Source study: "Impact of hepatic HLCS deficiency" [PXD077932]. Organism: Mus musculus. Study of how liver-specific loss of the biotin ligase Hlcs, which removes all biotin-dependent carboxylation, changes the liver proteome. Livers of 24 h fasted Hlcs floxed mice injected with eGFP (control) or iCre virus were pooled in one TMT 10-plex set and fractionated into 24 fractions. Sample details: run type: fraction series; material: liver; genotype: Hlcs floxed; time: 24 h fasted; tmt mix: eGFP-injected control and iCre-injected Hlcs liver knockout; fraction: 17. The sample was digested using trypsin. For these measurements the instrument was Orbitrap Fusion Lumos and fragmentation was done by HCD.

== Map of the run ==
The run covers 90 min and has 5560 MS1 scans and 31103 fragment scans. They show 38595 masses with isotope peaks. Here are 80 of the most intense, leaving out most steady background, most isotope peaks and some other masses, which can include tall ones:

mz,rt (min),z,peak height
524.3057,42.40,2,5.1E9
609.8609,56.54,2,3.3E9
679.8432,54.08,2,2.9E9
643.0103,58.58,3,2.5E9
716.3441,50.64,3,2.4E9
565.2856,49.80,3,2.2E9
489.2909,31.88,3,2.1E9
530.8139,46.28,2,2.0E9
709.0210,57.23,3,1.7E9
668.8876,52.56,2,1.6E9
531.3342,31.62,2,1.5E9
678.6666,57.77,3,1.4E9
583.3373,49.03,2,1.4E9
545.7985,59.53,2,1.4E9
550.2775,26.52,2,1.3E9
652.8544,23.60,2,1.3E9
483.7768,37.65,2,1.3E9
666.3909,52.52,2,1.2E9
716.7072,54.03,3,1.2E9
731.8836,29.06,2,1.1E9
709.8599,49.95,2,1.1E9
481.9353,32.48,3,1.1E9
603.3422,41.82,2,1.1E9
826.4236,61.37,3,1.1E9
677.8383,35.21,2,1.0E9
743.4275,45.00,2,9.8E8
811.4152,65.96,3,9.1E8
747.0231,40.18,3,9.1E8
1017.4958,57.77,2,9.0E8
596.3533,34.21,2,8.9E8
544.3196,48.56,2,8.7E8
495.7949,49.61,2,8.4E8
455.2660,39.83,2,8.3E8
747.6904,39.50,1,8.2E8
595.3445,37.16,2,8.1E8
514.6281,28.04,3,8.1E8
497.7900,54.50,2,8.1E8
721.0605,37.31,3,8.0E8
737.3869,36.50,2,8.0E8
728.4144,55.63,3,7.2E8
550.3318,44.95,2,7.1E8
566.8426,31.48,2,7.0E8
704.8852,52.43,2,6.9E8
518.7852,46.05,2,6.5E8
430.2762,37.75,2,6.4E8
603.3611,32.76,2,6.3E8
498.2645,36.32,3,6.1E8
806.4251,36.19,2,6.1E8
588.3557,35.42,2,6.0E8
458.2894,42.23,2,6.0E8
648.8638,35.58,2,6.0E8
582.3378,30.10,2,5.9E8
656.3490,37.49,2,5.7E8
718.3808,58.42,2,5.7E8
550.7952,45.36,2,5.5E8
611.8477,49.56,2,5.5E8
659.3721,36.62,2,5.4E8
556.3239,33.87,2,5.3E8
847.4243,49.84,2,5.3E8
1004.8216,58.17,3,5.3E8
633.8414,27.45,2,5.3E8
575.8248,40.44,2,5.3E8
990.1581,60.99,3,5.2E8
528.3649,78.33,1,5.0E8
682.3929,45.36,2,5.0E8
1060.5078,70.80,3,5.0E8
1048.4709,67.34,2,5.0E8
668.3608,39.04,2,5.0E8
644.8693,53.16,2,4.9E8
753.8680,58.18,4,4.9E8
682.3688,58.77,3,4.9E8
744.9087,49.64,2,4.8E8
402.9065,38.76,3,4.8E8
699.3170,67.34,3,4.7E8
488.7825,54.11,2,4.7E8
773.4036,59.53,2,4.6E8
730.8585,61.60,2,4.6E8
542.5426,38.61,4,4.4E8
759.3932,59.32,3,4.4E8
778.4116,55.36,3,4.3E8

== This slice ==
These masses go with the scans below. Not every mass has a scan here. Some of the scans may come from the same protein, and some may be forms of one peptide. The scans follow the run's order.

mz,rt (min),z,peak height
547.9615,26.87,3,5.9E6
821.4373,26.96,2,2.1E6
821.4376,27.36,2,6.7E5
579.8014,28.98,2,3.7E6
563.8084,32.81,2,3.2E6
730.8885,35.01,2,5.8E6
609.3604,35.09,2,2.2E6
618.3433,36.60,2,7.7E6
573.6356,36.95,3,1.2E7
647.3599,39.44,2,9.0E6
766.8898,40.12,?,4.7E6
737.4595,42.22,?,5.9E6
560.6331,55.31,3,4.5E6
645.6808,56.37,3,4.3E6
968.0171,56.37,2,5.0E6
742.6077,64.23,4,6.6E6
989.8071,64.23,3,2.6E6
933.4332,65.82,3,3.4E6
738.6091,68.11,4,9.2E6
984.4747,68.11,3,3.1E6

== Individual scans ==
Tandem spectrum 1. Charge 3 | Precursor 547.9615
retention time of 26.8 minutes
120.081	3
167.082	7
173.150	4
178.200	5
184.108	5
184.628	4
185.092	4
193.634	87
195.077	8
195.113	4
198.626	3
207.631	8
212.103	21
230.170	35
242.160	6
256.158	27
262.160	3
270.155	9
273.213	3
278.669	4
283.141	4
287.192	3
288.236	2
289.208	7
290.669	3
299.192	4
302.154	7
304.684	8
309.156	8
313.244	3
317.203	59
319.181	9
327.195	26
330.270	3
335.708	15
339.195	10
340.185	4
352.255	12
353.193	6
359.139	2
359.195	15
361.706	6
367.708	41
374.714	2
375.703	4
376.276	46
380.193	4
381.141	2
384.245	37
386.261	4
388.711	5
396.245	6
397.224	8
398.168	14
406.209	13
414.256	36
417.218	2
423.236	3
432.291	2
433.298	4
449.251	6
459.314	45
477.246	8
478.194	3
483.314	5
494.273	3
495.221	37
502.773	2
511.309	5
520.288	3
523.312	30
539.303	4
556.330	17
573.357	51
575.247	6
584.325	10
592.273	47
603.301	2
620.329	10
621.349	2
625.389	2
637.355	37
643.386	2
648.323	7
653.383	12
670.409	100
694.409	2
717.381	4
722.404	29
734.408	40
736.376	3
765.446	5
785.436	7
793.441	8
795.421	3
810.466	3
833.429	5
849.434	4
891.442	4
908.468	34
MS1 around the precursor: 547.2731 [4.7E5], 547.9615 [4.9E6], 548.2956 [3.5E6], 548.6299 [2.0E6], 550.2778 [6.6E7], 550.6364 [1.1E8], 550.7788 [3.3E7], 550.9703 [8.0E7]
ID: [+229.1629]-SPPPNADPNM[+15.9949]K[+229.1629]
Posterior probability: 99%
Fragment annotation: [(376.276, "y1"), (523.312, "y2"), (262.160, "y2^2"), (637.355, "y3"), (319.181, "y3^2"), (734.408, "y4"), (367.708, "y4^2"), (849.434, "y5"), (317.203, "b1"), (414.256, "b2"), (511.309, "b3"), (722.404, "b5"), (793.441, "b6"), (908.468, "b7"), (459.314, "y2-CH4SO"), (573.357, "y3-CH4SO"), (620.329, "y3-NH3"), (670.409, "y4-CH4SO"), (717.381, "y4-NH3"), (335.708, "y4-CH4SO^2"), (359.195, "y4-NH3^2"), (785.436, "y5-CH4SO"), (396.245, "b2-H2O"), (891.442, "b7-NH3"), (289.208, "a1"), (386.261, "a2"), (483.314, "a3"), (694.409, "a5"), (765.446, "a6"), (283.141, "int(PNA)"), (309.156, "int(PPN)"), (359.139, "int(PNM[+15.9949])"), (380.193, "int(PPNA)"), (398.168, "int(PNAD)"), (406.209, "int(PPPN)"), (477.246, "int(PPPNA)"), (495.221, "int(PPNAD)"), (592.273, "int(PPPNAD)"), (230.170, "cleaved tag")]

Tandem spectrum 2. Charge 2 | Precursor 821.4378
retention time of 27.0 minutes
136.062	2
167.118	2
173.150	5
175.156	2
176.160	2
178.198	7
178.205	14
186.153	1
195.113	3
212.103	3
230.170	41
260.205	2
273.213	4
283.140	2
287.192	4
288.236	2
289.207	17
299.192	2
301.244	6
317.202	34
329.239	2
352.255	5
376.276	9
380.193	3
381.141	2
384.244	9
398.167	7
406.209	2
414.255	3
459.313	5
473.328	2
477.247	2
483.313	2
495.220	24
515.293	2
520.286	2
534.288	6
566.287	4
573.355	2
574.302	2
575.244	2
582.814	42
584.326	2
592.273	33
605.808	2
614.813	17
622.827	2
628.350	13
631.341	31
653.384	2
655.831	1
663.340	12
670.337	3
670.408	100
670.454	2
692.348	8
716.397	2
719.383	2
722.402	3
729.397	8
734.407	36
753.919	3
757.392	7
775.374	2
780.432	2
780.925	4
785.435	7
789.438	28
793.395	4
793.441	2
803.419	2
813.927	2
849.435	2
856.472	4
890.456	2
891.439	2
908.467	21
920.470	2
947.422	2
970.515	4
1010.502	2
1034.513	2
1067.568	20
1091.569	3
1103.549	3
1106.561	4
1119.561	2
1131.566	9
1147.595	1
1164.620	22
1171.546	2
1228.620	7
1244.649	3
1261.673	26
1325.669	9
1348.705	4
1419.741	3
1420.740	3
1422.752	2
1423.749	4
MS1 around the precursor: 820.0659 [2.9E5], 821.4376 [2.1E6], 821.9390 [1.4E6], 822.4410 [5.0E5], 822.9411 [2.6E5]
The same neutral mass as scan 1, at another charge and at about the same time. The peaks in common include that scan's b1, b2, b5, b6, b7, y1, y4 and y5.
ID: [+229.1629]-SPPPNADPNM[+15.9949]K[+229.1629]
Posterior probability: 99%
Fragment annotation: [(376.276, "y1"), (734.407, "y4"), (849.435, "y5"), (920.470, "y6"), (1034.513, "y7"), (1131.566, "y8"), (566.287, "y8^2"), (1228.620, "y9"), (614.813, "y9^2"), (1325.669, "y10"), (663.340, "y10^2"), (317.202, "b1"), (414.255, "b2"), (722.402, "b5"), (793.441, "b6"), (908.467, "b7"), (1119.561, "b9"), (459.313, "y2-CH4SO"), (573.355, "y3-CH4SO"), (670.408, "y4-CH4SO"), (716.397, "y4-H2O"), (785.435, "y5-CH4SO"), (856.472, "y6-CH4SO"), (970.515, "y7-CH4SO"), (1067.568, "y8-CH4SO"), (534.288, "y8-CH4SO^2"), (1164.620, "y9-CH4SO"), (582.814, "y9-CH4SO^2"), (605.808, "y9-H2O^2"), (1261.673, "y10-CH4SO"), (631.341, "y10-CH4SO^2"), (890.456, "b7-H2O"), (891.439, "b7-NH3"), (289.207, "a1"), (483.313, "a3"), (1091.569, "a9"), (789.438, "p-CH4SO^2"), (283.140, "int(PNA)"), (380.193, "int(PPNA)"), (398.167, "int(PNAD)"), (406.209, "int(PPPN)"), (477.247, "int(PPPNA)"), (495.220, "int(PPNAD)"), (592.273, "int(PPPNAD)"), (230.170, "cleaved tag")]

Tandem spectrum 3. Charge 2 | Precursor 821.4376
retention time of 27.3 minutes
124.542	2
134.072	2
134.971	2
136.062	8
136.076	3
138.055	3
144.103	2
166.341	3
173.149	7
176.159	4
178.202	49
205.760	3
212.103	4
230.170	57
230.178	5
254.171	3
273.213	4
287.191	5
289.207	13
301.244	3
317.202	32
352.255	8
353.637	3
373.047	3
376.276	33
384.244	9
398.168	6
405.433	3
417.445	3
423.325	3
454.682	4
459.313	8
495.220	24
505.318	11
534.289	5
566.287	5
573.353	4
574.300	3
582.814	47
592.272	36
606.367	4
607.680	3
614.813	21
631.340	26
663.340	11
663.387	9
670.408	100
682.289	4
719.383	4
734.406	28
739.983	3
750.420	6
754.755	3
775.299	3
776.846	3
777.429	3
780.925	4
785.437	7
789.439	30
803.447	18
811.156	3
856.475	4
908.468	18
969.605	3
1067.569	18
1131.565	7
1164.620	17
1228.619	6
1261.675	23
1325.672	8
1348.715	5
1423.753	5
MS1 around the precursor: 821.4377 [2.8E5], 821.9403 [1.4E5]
The same precursor as scan 2 and at about the same time. Shared peaks include that scan's y1, y4, y8, y8^2, y9, y9^2, y10 and y10^2.
ID: [+229.1629]-SPPPNADPNM[+15.9949]K[+229.1629]
Posterior probability: 95%
Fragment annotation: [(376.276, "y1"), (734.406, "y4"), (1131.565, "y8"), (566.287, "y8^2"), (1228.619, "y9"), (614.813, "y9^2"), (1325.672, "y10"), (663.340, "y10^2"), (317.202, "b1"), (908.468, "b7"), (459.313, "y2-CH4SO"), (573.353, "y3-CH4SO"), (670.408, "y4-CH4SO"), (785.437, "y5-CH4SO"), (856.475, "y6-CH4SO"), (1067.569, "y8-CH4SO"), (534.289, "y8-CH4SO^2"), (1164.620, "y9-CH4SO"), (582.814, "y9-CH4SO^2"), (1261.675, "y10-CH4SO"), (631.340, "y10-CH4SO^2"), (289.207, "a1"), (789.439, "p-CH4SO^2"), (398.168, "int(PNAD)"), (495.220, "int(PPNAD)"), (592.272, "int(PPPNAD)"), (230.170, "cleaved tag")]

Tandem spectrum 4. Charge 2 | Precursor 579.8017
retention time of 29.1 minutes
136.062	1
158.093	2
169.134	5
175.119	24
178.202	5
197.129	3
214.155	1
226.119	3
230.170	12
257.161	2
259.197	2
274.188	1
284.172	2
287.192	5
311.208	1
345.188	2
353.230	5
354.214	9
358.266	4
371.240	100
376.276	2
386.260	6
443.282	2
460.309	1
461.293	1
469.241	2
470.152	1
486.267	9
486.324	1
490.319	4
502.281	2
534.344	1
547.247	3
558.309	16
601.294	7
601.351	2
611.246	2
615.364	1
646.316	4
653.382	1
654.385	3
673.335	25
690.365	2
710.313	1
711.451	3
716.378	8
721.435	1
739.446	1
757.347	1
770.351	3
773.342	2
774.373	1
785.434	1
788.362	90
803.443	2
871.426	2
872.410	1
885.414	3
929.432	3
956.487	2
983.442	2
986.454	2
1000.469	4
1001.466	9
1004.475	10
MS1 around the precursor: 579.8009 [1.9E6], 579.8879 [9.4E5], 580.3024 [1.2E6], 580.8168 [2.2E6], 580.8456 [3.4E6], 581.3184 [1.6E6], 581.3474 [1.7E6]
ID: [+229.1629]-GVGDDDPVR
Posterior probability: 99%
Fragment annotation: [(175.119, "y1"), (274.188, "y2"), (371.240, "y3"), (486.267, "y4"), (601.294, "y5"), (773.342, "y7"), (872.410, "y8"), (287.192, "b1"), (386.260, "b2"), (443.282, "b3"), (558.309, "b4"), (673.335, "b5"), (788.362, "b6"), (885.414, "b7"), (158.093, "y1-NH3"), (257.161, "y2-NH3"), (353.230, "y3-H2O"), (354.214, "y3-NH3"), (469.241, "y4-NH3"), (770.351, "b6-H2O"), (259.197, "a1"), (358.266, "a2"), (169.134, "int(PV-CO)"), (197.129, "int(PV)"), (230.170, "cleaved tag")]

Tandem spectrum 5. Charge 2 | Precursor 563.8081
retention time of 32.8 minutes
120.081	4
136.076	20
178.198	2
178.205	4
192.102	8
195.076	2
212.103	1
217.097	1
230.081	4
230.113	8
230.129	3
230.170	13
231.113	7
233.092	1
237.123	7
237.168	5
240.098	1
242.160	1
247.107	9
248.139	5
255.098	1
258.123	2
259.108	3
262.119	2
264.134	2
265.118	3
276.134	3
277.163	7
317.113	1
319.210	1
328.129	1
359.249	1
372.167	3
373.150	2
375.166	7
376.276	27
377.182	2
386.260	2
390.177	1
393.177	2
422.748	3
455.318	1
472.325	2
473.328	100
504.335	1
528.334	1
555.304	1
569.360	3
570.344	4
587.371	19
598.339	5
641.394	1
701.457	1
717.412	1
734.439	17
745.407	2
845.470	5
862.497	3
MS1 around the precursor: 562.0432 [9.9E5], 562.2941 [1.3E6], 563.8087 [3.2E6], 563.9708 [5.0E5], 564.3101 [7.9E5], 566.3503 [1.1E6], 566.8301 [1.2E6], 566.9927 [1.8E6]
ID: YTQFNPK[+229.1629]
Posterior probability: 99%
Fragment annotation: [(376.276, "y1"), (473.328, "y2"), (587.371, "y3"), (734.439, "y4"), (862.497, "y5"), (265.118, "b2"), (393.177, "b3"), (359.249, "y1-NH3"), (455.318, "y2-H2O"), (569.360, "y3-H2O"), (570.344, "y3-NH3"), (717.412, "y4-NH3"), (845.470, "y5-NH3"), (247.107, "b2-H2O"), (375.166, "b3-H2O"), (237.123, "a2"), (212.103, "int(NP)"), (230.113, "int(TQ)"), (248.139, "int(QF-CO)"), (262.119, "int(FN)"), (276.134, "int(QF)"), (377.182, "int(TQF)"), (390.177, "int(QFN)"), (120.081, "imm. F"), (136.076, "imm. Y"), (230.170, "cleaved tag")]

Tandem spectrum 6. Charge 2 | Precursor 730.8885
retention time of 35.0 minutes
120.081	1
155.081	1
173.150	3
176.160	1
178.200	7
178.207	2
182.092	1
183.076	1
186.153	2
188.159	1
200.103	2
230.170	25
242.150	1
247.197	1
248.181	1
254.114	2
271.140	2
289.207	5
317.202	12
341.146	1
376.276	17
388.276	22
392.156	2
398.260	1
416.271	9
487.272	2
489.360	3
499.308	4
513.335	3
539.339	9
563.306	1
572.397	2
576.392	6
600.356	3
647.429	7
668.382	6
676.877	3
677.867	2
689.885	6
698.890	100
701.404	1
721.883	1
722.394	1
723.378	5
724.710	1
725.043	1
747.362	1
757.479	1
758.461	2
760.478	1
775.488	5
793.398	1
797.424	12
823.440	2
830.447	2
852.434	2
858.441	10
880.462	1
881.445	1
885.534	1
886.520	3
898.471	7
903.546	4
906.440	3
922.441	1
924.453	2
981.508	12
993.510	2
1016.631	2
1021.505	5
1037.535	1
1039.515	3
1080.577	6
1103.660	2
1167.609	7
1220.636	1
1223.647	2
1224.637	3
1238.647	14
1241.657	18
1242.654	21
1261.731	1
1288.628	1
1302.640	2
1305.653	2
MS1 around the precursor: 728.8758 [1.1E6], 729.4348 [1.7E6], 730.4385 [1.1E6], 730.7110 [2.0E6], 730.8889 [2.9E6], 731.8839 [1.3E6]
ID: [+229.1629]-SVM[+15.9949]TEEYK[+229.1629]
Posterior probability: 99%
Fragment annotation: [(376.276, "y1"), (539.339, "y2"), (668.382, "y3"), (797.424, "y4"), (898.471, "y5"), (317.202, "b1"), (416.271, "b2"), (563.306, "b3"), (793.398, "b5"), (922.441, "b6"), (880.462, "y5-H2O"), (881.445, "y5-NH3"), (981.508, "y6-CH4SO"), (1080.577, "y7-CH4SO"), (398.260, "b2-H2O"), (499.308, "b3-CH4SO"), (600.356, "b4-CH4SO"), (858.441, "b6-CH4SO"), (1021.505, "b7-CH4SO"), (289.207, "a1"), (388.276, "a2"), (698.890, "p-CH4SO^2"), (721.883, "p-H2O^2"), (230.170, "cleaved tag")]

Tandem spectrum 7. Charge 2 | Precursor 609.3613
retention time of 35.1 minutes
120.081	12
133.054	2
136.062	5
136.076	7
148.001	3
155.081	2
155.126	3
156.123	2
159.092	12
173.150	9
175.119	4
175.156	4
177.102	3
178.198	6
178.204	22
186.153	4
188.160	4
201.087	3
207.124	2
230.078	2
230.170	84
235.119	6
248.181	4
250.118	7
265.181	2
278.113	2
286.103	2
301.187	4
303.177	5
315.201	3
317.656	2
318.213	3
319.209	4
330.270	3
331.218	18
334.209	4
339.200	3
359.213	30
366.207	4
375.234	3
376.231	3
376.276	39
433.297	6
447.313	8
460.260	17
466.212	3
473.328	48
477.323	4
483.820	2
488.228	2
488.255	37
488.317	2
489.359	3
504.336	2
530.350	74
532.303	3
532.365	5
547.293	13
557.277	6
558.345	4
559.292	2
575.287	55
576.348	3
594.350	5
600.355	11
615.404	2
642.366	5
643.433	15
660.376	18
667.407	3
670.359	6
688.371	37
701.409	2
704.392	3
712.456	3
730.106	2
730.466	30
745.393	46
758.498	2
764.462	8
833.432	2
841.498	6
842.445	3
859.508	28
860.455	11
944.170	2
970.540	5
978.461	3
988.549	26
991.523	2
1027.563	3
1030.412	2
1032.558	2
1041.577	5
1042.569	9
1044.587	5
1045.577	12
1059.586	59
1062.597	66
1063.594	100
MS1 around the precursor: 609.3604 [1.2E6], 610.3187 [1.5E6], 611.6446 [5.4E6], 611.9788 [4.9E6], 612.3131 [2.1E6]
ID: [+229.1629]-EESLGPK[+229.1629]
Posterior probability: 99%
Fragment annotation: [(376.276, "y1"), (473.328, "y2"), (530.350, "y3"), (643.433, "y4"), (730.466, "y5"), (859.508, "y6"), (359.213, "b1"), (488.255, "b2"), (575.287, "b3"), (688.371, "b4"), (745.393, "b5"), (842.445, "b6"), (712.456, "y5-H2O"), (841.498, "y6-H2O"), (557.277, "b3-H2O"), (670.359, "b4-H2O"), (331.218, "a1"), (460.260, "a2"), (547.293, "a3"), (660.376, "a4"), (600.355, "p-H2O^2"), (155.081, "int(GP)"), (230.170, "cleaved tag")]

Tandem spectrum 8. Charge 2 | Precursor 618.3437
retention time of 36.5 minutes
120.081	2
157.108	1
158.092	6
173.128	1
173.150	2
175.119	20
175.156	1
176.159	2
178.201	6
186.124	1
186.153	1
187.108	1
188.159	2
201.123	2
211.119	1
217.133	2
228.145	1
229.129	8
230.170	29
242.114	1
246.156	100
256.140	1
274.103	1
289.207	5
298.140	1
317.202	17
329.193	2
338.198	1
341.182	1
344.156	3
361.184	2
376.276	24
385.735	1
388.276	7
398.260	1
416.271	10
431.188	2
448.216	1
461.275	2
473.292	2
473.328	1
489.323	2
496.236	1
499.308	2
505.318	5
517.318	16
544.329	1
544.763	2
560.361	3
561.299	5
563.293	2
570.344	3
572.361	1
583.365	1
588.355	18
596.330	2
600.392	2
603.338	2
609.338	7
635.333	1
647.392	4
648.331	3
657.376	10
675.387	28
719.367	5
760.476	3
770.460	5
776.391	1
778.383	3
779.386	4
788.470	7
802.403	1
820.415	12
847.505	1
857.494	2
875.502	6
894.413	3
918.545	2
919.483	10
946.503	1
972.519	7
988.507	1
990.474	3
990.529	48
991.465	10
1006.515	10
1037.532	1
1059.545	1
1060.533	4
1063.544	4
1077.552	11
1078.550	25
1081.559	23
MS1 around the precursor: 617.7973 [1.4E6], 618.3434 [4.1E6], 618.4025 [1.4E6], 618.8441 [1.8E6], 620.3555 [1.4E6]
ID: [+229.1629]-SVTASLSDAR
Posterior probability: 99%
Fragment annotation: [(175.119, "y1"), (246.156, "y2"), (361.184, "y3"), (448.216, "y4"), (561.299, "y5"), (648.331, "y6"), (719.367, "y7"), (820.415, "y8"), (919.483, "y9"), (317.202, "b1"), (416.271, "b2"), (517.318, "b3"), (588.355, "b4"), (675.387, "b5"), (788.470, "b6"), (875.502, "b7"), (990.529, "b8"), (157.108, "y1-H2O"), (158.092, "y1-NH3"), (228.145, "y2-H2O"), (229.129, "y2-NH3"), (344.156, "y3-NH3"), (431.188, "y4-NH3"), (802.403, "y8-H2O"), (398.260, "b2-H2O"), (499.308, "b3-H2O"), (570.344, "b4-H2O"), (657.376, "b5-H2O"), (770.460, "b6-H2O"), (857.494, "b7-H2O"), (972.519, "b8-H2O"), (289.207, "a1"), (388.276, "a2"), (489.323, "a3"), (560.361, "a4"), (647.392, "a5"), (760.476, "a6"), (847.505, "a7"), (609.338, "p-H2O^2"), (173.128, "int(VT-CO)"), (201.123, "int(VT)"), (274.103, "int(SDA)"), (230.170, "cleaved tag")]

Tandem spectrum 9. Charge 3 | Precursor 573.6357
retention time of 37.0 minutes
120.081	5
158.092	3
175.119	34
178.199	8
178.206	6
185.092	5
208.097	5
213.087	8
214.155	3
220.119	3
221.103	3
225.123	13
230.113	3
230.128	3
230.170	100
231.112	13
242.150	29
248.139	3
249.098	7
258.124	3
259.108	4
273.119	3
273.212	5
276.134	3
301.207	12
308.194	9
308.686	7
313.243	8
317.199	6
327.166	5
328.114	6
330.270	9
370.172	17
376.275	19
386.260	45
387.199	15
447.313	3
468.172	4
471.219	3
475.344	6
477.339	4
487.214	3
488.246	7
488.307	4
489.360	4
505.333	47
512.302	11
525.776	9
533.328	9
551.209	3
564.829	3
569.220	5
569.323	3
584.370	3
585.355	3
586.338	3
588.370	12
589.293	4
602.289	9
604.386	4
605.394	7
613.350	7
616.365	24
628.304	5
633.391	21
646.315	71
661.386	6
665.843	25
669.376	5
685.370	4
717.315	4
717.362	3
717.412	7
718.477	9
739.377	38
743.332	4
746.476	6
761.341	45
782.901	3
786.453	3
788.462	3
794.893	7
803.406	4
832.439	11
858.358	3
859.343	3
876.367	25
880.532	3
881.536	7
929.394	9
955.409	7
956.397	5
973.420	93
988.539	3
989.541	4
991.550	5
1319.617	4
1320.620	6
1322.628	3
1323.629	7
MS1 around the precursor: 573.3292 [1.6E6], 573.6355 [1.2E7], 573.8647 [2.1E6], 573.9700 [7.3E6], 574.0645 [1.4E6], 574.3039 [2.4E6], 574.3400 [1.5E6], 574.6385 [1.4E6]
ID: IQFK[+229.1629]PDDGTTPDR
Posterior probability: 99%
Fragment annotation: [(175.119, "y1"), (387.199, "y3"), (488.246, "y4"), (589.293, "y5"), (646.315, "y6"), (761.341, "y7"), (876.367, "y8"), (973.420, "y9"), (487.214, "y9^2"), (665.843, "y10^2"), (739.377, "y11^2"), (803.406, "y12^2"), (242.150, "b2"), (746.476, "b4"), (158.092, "y1-NH3"), (273.119, "y2-NH3"), (370.172, "y3-NH3"), (471.219, "y4-NH3"), (628.304, "y6-H2O"), (743.332, "y7-H2O"), (858.358, "y8-H2O"), (859.343, "y8-NH3"), (955.409, "y9-H2O"), (956.397, "y9-NH3"), (794.893, "y12-NH3^2"), (225.123, "b2-NH3"), (214.155, "a2"), (718.477, "a4"), (185.092, "int(PD-CO)"), (213.087, "int(PD)"), (248.139, "int(QF-CO)"), (276.134, "int(QF)"), (328.114, "int(PDD)"), (477.339, "int(FK[+229.1629]-CO)"), (505.333, "int(FK[+229.1629])"), (633.391, "int(QFK[+229.1629])"), (685.370, "int(K[+229.1629]PDD)"), (717.412, "int(FK[+229.1629]PD)"), (120.081, "imm. F"), (230.170, "cleaved tag")]

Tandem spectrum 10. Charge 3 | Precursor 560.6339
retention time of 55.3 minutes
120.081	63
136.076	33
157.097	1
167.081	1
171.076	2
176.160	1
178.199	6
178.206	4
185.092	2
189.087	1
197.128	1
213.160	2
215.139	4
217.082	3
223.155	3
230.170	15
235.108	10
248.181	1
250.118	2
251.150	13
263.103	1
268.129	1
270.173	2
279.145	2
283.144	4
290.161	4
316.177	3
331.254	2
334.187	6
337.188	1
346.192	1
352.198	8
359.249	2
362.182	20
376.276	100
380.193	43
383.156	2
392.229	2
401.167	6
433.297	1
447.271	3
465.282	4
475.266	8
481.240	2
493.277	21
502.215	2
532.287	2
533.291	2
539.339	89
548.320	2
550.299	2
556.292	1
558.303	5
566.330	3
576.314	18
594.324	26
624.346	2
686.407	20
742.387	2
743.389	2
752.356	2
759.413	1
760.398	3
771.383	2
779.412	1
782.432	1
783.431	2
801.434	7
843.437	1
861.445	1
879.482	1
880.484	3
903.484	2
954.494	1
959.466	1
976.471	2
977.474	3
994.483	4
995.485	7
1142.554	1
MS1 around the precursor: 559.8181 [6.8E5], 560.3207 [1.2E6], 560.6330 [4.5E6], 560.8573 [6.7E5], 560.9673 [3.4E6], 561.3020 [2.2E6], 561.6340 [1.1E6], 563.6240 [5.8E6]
ID: EIHLTPSTDFYK[+229.1629]
Posterior probability: 99%
Fragment annotation: [(376.276, "y1"), (539.339, "y2"), (270.173, "y2^2"), (686.407, "y3"), (801.434, "y4"), (380.193, "b3"), (493.277, "b4"), (594.324, "b5"), (346.192, "b6^2"), (994.483, "b9"), (359.249, "y1-NH3"), (783.431, "y4-H2O"), (362.182, "b3-H2O"), (475.266, "b4-H2O"), (576.314, "b5-H2O"), (337.188, "b6-H2O^2"), (760.398, "b7-H2O"), (861.445, "b8-H2O"), (976.471, "b9-H2O"), (215.139, "a2"), (352.198, "a3"), (465.282, "a4"), (566.330, "a5"), (157.097, "int(PS-CO)"), (167.081, "int(PS-H2O)"), (171.076, "int(ST-H2O)"), (185.092, "int(PS)"), (189.087, "int(ST)"), (217.082, "int(TD)"), (223.155, "int(IH-CO)"), (235.108, "int(DF-CO)"), (251.150, "int(IH)"), (263.103, "int(DF)"), (401.167, "int(PSTD)"), (120.081, "imm. F"), (136.076, "imm. Y"), (230.170, "cleaved tag")]

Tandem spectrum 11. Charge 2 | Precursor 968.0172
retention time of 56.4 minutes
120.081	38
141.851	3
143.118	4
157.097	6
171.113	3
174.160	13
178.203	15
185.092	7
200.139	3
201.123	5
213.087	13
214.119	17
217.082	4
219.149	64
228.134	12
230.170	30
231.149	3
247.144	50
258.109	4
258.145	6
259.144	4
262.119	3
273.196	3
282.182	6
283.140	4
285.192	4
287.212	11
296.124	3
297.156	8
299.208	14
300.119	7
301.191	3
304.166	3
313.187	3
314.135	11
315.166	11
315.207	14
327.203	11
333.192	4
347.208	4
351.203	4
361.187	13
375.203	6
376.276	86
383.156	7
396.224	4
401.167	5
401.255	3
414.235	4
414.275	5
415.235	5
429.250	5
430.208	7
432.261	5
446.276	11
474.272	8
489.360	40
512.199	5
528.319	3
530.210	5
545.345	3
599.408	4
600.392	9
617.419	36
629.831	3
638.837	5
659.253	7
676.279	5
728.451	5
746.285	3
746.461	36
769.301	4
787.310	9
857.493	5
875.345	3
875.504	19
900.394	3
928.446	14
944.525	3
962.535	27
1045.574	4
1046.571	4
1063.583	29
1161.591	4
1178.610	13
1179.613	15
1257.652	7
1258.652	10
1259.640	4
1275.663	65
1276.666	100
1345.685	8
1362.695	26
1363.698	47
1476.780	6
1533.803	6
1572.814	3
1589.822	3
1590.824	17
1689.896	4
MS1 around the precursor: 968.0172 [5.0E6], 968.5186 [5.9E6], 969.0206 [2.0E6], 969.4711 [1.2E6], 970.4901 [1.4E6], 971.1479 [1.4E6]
ID: VFVGGLSPDTSEEQIK[+229.1629]
Posterior probability: 99%
Fragment annotation: [(376.276, "y1"), (489.360, "y2"), (617.419, "y3"), (746.461, "y4"), (875.504, "y5"), (962.535, "y6"), (1063.583, "y7"), (1178.610, "y8"), (1275.663, "y9"), (1362.695, "y10"), (1589.822, "y13"), (247.144, "b2"), (599.408, "y3-H2O"), (600.392, "y3-NH3"), (728.451, "y4-H2O"), (857.493, "y5-H2O"), (944.525, "y6-H2O"), (1045.574, "y7-H2O"), (1161.591, "y8-NH3"), (1257.652, "y9-H2O"), (219.149, "a2"), (143.118, "int(GL-CO)"), (157.097, "int(VG)"), (171.113, "int(GL)"), (185.092, "int(SP)"), (201.123, "int(LS)"), (213.087, "int(PD)"), (214.119, "int(VGG)"), (217.082, "int(DT)"), (228.134, "int(GGL)"), (258.109, "int(EQ)"), (258.145, "int(GLS)"), (296.124, "int(PDT-H2O)"), (300.119, "int(SPD)"), (304.166, "int(FVG)"), (314.135, "int(PDT)"), (315.166, "int(GGLS)"), (327.203, "int(VGGL)"), (361.187, "int(FVGG)"), (401.167, "int(SPDT)"), (530.210, "int(PDTSE)"), (659.253, "int(PDTSEE)"), (120.081, "imm. F"), (230.170, "cleaved tag"), (1046.571, "y7-H2O iso1"), (1179.613, "y8 iso1"), (1258.652, "y9-H2O iso1"), (1276.666, "y9 iso1")]

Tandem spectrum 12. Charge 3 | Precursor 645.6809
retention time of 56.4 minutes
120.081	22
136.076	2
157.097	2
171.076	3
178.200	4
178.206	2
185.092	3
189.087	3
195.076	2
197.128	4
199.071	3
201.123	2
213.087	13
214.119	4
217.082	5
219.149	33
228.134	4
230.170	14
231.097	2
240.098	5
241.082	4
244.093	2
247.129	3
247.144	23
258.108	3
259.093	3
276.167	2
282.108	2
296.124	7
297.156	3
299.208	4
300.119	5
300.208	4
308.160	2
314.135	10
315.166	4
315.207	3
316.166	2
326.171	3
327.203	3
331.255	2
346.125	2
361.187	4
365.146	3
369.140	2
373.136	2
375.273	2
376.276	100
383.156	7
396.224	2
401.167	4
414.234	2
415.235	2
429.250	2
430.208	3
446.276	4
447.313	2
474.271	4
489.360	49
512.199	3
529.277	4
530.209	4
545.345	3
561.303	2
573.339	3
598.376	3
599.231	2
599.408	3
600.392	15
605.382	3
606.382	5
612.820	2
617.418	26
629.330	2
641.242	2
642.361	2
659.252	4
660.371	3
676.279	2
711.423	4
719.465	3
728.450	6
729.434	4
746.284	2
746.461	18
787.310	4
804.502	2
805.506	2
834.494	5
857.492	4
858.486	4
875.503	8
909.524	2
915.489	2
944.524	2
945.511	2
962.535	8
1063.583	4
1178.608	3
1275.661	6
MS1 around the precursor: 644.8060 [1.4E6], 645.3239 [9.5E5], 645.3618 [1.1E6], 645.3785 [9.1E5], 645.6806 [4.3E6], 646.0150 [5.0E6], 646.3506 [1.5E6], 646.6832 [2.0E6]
Same neutral mass as scan 11, in a different charge state and at about the same time. Shared peaks include scan 11's y2, y3, y4, y5, y6, y7, y8 and y9.
ID: VFVGGLSPDTSEEQIK[+229.1629]
Posterior probability: 99%
Fragment annotation: [(376.276, "y1"), (489.360, "y2"), (617.418, "y3"), (746.461, "y4"), (875.503, "y5"), (962.535, "y6"), (1063.583, "y7"), (1178.608, "y8"), (1275.661, "y9"), (247.144, "b2"), (573.339, "b6"), (660.371, "b7"), (599.408, "y3-H2O"), (600.392, "y3-NH3"), (728.450, "y4-H2O"), (729.434, "y4-NH3"), (857.492, "y5-H2O"), (429.250, "y5-H2O^2"), (944.524, "y6-H2O"), (945.511, "y6-NH3"), (629.330, "y9-H2O^2"), (642.361, "b7-H2O"), (219.149, "a2"), (545.345, "a6"), (157.097, "int(VG)"), (171.076, "int(TS-H2O)"), (185.092, "int(SP)"), (189.087, "int(TS)"), (199.071, "int(DT-H2O)"), (201.123, "int(LS)"), (213.087, "int(PD)"), (214.119, "int(VGG)"), (217.082, "int(DT)"), (228.134, "int(GGL)"), (231.097, "int(EE-CO)"), (240.098, "int(EQ-H2O)"), (241.082, "int(EE-H2O)"), (258.108, "int(EQ)"), (259.093, "int(EE)"), (282.108, "int(SPD-H2O)"), (296.124, "int(PDT-H2O)"), (300.119, "int(SPD)"), (314.135, "int(PDT)"), (315.166, "int(GGLS)"), (327.203, "int(VGGL)"), (346.125, "int(SEE)"), (361.187, "int(FVGG)"), (401.167, "int(SPDT)"), (530.209, "int(PDTSE)"), (659.252, "int(PDTSEE)"), (120.081, "imm. F"), (230.170, "cleaved tag")]

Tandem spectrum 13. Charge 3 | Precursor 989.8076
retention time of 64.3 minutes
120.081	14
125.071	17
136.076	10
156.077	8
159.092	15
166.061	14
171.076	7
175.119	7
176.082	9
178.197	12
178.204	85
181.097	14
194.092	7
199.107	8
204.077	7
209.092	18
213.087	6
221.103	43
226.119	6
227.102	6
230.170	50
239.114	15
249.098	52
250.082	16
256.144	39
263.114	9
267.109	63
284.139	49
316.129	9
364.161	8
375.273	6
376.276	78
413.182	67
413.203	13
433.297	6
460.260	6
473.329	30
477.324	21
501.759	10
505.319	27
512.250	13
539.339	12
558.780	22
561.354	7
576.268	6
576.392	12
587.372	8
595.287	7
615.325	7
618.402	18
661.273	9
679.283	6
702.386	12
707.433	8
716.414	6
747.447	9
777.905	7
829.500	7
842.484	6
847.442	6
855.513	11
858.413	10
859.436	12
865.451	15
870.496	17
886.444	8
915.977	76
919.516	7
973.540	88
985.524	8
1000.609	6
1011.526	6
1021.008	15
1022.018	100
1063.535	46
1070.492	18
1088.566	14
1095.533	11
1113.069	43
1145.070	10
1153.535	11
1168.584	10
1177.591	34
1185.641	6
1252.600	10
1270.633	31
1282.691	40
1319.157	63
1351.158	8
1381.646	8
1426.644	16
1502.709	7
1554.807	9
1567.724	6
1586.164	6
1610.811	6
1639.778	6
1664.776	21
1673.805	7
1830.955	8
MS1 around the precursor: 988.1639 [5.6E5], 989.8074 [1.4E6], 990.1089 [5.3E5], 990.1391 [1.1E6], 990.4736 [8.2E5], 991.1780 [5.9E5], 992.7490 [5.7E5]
ID: EHPWEVM[+15.9949]PDLYFYRDPEEIEK[+229.1629]
Posterior probability: 99%
Fragment annotation: [(376.276, "y1"), (505.319, "y2"), (618.402, "y3"), (747.447, "y4"), (973.540, "y6"), (1088.566, "y7"), (1554.807, "y10"), (777.905, "y10^2"), (859.436, "y11^2"), (1830.955, "y12"), (915.977, "y12^2"), (1022.018, "y14^2"), (1095.533, "y15^2"), (1145.070, "y16^2"), (1351.158, "y19^2"), (267.109, "b2"), (364.161, "b3"), (679.283, "b5"), (1063.535, "y15-CH4SO^2"), (1113.069, "y16-CH4SO^2"), (1319.157, "y19-CH4SO^2"), (249.098, "b2-H2O"), (661.273, "b5-H2O"), (239.114, "a2"), (413.182, "int(PWE)"), (512.250, "int(PWEV)"), (120.081, "imm. F"), (136.076, "imm. Y"), (159.092, "imm. W"), (230.170, "cleaved tag")]

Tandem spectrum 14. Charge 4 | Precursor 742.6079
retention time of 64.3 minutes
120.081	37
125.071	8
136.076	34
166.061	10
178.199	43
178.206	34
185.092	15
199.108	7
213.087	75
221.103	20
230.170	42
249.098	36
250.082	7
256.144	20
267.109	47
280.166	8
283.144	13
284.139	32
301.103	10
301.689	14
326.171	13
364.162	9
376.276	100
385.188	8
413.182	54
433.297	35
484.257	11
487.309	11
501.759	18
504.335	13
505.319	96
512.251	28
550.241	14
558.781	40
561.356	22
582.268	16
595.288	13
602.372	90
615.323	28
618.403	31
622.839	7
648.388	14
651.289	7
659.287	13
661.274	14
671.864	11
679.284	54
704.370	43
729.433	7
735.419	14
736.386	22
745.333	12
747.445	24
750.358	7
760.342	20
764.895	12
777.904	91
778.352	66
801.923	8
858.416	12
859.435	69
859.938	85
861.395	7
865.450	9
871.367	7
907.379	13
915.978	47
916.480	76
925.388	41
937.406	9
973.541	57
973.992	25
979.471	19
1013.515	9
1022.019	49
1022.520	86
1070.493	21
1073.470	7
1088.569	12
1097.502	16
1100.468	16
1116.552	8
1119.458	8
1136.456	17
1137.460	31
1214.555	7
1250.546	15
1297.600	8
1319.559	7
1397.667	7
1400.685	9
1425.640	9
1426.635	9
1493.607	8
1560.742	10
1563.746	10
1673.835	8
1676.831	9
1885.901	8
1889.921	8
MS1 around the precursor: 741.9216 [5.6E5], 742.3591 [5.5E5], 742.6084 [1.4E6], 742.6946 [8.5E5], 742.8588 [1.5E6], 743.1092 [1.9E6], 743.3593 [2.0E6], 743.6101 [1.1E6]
The same neutral mass as scan 13, in a different charge state and at about the same time. Recurring here: that scan's y3, y4, y6, y7, y10^2, y11^2, y12^2 and y14^2.
ID: EHPWEVM[+15.9949]PDLYFYRDPEEIEK[+229.1629]
Posterior probability: 99%
Fragment annotation: [(376.276, "y1"), (505.319, "y2"), (618.403, "y3"), (747.445, "y4"), (973.541, "y6"), (1088.569, "y7"), (622.839, "y8^2"), (704.370, "y9^2"), (777.904, "y10^2"), (859.435, "y11^2"), (915.978, "y12^2"), (1022.019, "y14^2"), (267.109, "b2"), (364.162, "b3"), (550.241, "b4"), (679.284, "b5"), (778.352, "b6"), (925.388, "b7"), (1137.460, "b9"), (1250.546, "b10"), (487.309, "y2-H2O"), (729.433, "y4-H2O"), (249.098, "b2-H2O"), (661.274, "b5-H2O"), (760.342, "b6-H2O"), (861.395, "b7-CH4SO"), (907.379, "b7-H2O"), (1073.470, "b9-CH4SO"), (1119.458, "b9-H2O"), (651.289, "a5"), (750.358, "a6"), (185.092, "int(PD-CO)"), (213.087, "int(PD)"), (256.144, "int(PW-CO)"), (284.139, "int(PW)"), (326.171, "int(PDL)"), (413.182, "int(PWE)"), (512.251, "int(PWEV)"), (582.268, "int(FYRD)"), (659.287, "int(PWEVM[+15.9949])"), (120.081, "imm. F"), (136.076, "imm. Y"), (230.170, "cleaved tag"), (859.938, "y11^2 iso1"), (916.480, "y12^2 iso1"), (1022.520, "y14^2 iso1")]

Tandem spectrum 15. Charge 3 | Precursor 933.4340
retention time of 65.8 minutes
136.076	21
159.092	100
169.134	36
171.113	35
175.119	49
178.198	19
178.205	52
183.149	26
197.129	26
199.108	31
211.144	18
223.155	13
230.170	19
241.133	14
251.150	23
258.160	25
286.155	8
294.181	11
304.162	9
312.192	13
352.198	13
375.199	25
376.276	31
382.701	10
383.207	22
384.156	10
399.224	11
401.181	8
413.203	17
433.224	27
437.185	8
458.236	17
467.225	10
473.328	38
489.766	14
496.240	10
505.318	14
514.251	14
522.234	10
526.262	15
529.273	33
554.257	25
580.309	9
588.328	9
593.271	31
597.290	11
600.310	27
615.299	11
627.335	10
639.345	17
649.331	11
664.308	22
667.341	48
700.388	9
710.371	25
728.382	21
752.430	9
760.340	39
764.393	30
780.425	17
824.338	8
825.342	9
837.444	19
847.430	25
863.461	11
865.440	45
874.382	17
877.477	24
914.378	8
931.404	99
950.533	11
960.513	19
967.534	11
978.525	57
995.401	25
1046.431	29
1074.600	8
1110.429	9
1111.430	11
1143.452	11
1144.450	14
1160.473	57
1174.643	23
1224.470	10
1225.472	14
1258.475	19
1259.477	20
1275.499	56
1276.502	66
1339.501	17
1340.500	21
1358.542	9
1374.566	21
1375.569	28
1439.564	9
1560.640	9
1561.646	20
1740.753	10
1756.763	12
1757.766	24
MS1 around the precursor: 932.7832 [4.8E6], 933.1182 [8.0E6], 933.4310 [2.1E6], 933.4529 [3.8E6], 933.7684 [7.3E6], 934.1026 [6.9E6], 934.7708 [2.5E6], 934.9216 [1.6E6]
ID: TPLSDTLHLPVWVDNDGNC[+57.0215]AAM[+15.9949]AER
Posterior probability: 99%
Fragment annotation: [(175.119, "y1"), (304.162, "y2"), (375.199, "y3"), (522.234, "y4"), (593.271, "y5"), (664.308, "y6"), (824.338, "y7"), (995.401, "y9"), (1110.429, "y10"), (1224.470, "y11"), (1339.501, "y12"), (199.108, "b2"), (312.192, "b3"), (399.224, "b4"), (514.251, "b5"), (615.299, "b6"), (728.382, "b7"), (865.440, "b8"), (433.224, "b8^2"), (978.525, "b9"), (489.766, "b9^2"), (1174.643, "b11"), (286.155, "y2-H2O"), (458.236, "y4-CH4SO"), (529.273, "y5-CH4SO"), (600.310, "y6-CH4SO"), (760.340, "y7-CH4SO"), (874.382, "y8-CH4SO"), (931.404, "y9-CH4SO"), (1046.431, "y10-CH4SO"), (1160.473, "y11-CH4SO"), (1275.499, "y12-CH4SO"), (1374.566, "y13-CH4SO"), (1560.640, "y14-CH4SO"), (1756.763, "y16-CH4SO"), (294.181, "b3-H2O"), (496.240, "b5-H2O"), (597.290, "b6-H2O"), (710.371, "b7-H2O"), (847.430, "b8-H2O"), (960.513, "b9-H2O"), (171.113, "a2"), (700.388, "a7"), (837.444, "a8"), (950.533, "a9"), (352.198, "int(TLH)"), (383.207, "int(PVW)"), (401.181, "int(WVD)"), (413.203, "int(PLSD)"), (467.225, "int(DTLH)"), (627.335, "int(PLSDTL)"), (159.092, "imm. W"), (1111.430, "y10 iso1"), (1225.472, "y11 iso1"), (1276.502, "y12-CH4SO iso1"), (1340.500, "y12 iso1"), (1375.569, "y13-CH4SO iso1"), (1757.766, "y16-CH4SO iso1")]

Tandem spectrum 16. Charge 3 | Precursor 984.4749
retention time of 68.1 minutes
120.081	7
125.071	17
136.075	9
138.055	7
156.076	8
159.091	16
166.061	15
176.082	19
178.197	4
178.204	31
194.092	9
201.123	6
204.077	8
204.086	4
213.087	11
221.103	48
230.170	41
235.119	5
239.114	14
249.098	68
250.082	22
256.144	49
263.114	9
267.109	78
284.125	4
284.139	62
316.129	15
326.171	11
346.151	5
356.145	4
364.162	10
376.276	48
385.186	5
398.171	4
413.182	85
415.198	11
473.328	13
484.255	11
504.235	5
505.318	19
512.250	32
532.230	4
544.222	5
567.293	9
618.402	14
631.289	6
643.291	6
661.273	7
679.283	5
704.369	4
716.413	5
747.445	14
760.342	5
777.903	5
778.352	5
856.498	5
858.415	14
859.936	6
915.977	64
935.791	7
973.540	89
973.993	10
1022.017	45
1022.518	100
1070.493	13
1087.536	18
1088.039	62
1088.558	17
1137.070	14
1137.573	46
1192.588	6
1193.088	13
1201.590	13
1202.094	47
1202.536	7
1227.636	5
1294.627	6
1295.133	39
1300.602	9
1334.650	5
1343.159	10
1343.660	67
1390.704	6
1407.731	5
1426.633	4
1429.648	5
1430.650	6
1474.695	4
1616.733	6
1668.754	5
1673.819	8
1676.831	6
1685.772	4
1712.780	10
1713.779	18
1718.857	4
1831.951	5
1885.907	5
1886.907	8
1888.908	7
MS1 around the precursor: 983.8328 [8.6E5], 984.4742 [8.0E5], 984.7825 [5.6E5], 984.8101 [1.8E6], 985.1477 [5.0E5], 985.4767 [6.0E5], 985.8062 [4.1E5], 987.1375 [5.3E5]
Relative to scan 13, this peptide measures about 16.00 Da lighter. The peaks in common include that scan's y2, y3, y4, y6, y7, y10^2, y12^2 and y14^2. Moved by the same mass, divided by the ion's charge: scan 13's y15^2 to 1087.536, y16^2 to 1137.070, y19^2 to 1343.159.
ID: EHPWEVMPDLYFYRDPEEIEK[+229.1629]
Posterior probability: 99%
Fragment annotation: [(376.276, "y1"), (505.318, "y2"), (618.402, "y3"), (747.445, "y4"), (973.540, "y6"), (1088.558, "y7"), (1407.731, "y9"), (704.369, "y9^2"), (777.903, "y10^2"), (915.977, "y12^2"), (1022.017, "y14^2"), (1087.536, "y15^2"), (1137.070, "y16^2"), (1201.590, "y17^2"), (1294.627, "y18^2"), (1343.159, "y19^2"), (267.109, "b2"), (364.162, "b3"), (679.283, "b5"), (778.352, "b6"), (1227.636, "y8-NH3"), (1390.704, "y9-NH3"), (1192.588, "y17-H2O^2"), (1193.088, "y17-NH3^2"), (1334.650, "y19-NH3^2"), (249.098, "b2-H2O"), (346.151, "b3-H2O"), (532.230, "b4-H2O"), (661.273, "b5-H2O"), (760.342, "b6-H2O"), (239.114, "a2"), (326.171, "int(PDL)"), (356.145, "int(PEE)"), (413.182, "int(PWE)"), (415.198, "int(WEV)"), (512.250, "int(PWEV)"), (643.291, "int(PWEVM)"), (120.081, "imm. F"), (136.075, "imm. Y"), (159.091, "imm. W"), (230.170, "cleaved tag"), (1022.518, "y14^2 iso1")]

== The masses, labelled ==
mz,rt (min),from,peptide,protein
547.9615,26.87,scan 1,[+229.1629]-SPPPNADPNM[+15.9949]K[+229.1629],Fubp1
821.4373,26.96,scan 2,[+229.1629]-SPPPNADPNM[+15.9949]K[+229.1629],Fubp1
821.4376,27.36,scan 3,[+229.1629]-SPPPNADPNM[+15.9949]K[+229.1629],Fubp1
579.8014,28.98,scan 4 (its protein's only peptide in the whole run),[+229.1629]-GVGDDDPVR,Ibtk (rests on one peptide)
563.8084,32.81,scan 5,YTQFNPK[+229.1629],Gne
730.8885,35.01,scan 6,[+229.1629]-SVM[+15.9949]TEEYK[+229.1629],Fubp1
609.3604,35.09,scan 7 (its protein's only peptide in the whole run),[+229.1629]-EESLGPK[+229.1629],Exosc7 (rests on one peptide)
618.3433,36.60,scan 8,[+229.1629]-SVTASLSDAR,Sec24a
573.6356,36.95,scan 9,IQFK[+229.1629]PDDGTTPDR,Fubp1
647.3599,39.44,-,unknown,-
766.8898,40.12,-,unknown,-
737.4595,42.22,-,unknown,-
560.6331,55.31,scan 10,EIHLTPSTDFYK[+229.1629],Sec24a
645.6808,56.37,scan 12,VFVGGLSPDTSEEQIK[+229.1629],Hnrnpdl
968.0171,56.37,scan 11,VFVGGLSPDTSEEQIK[+229.1629],Hnrnpdl
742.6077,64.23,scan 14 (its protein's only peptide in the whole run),EHPWEVM[+15.9949]PDLYFYRDPEEIEK[+229.1629],Rpsa (rests on one peptide)
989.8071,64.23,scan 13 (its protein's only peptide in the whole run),EHPWEVM[+15.9949]PDLYFYRDPEEIEK[+229.1629],Rpsa (rests on one peptide)
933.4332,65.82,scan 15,TPLSDTLHLPVWVDNDGNC[+57.0215]AAM[+15.9949]AER,Gne
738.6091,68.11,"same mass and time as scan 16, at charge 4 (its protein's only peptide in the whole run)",EHPWEVMPDLYFYRDPEEIEK[+229.1629],Rpsa (rests on one peptide)
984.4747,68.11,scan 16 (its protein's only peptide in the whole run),EHPWEVMPDLYFYRDPEEIEK[+229.1629],Rpsa (rests on one peptide)

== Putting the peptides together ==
- Scans 1, 2, 3, 6 and 9: 3 peptides of Far upstream element-binding protein 1 (Fubp1, Q91WJ8). These scans cover residues 95-102, 305-317 and 411-421 of its 651 residues.
- Scans 5 and 15: 2 peptides of Bifunctional UDP-N-acetylglucosamine 2-epimerase/N-acetylmannosamine kinase (Gne, Q91WG8). These scans cover residues 434-440 and 502-526 of its 722 residues.
- Scans 8 and 10: 2 peptides of Protein transport protein Sec24A (Sec24a, Q3U2P1). These scans cover residues 660-671 and 852-861 of its 1090 residues.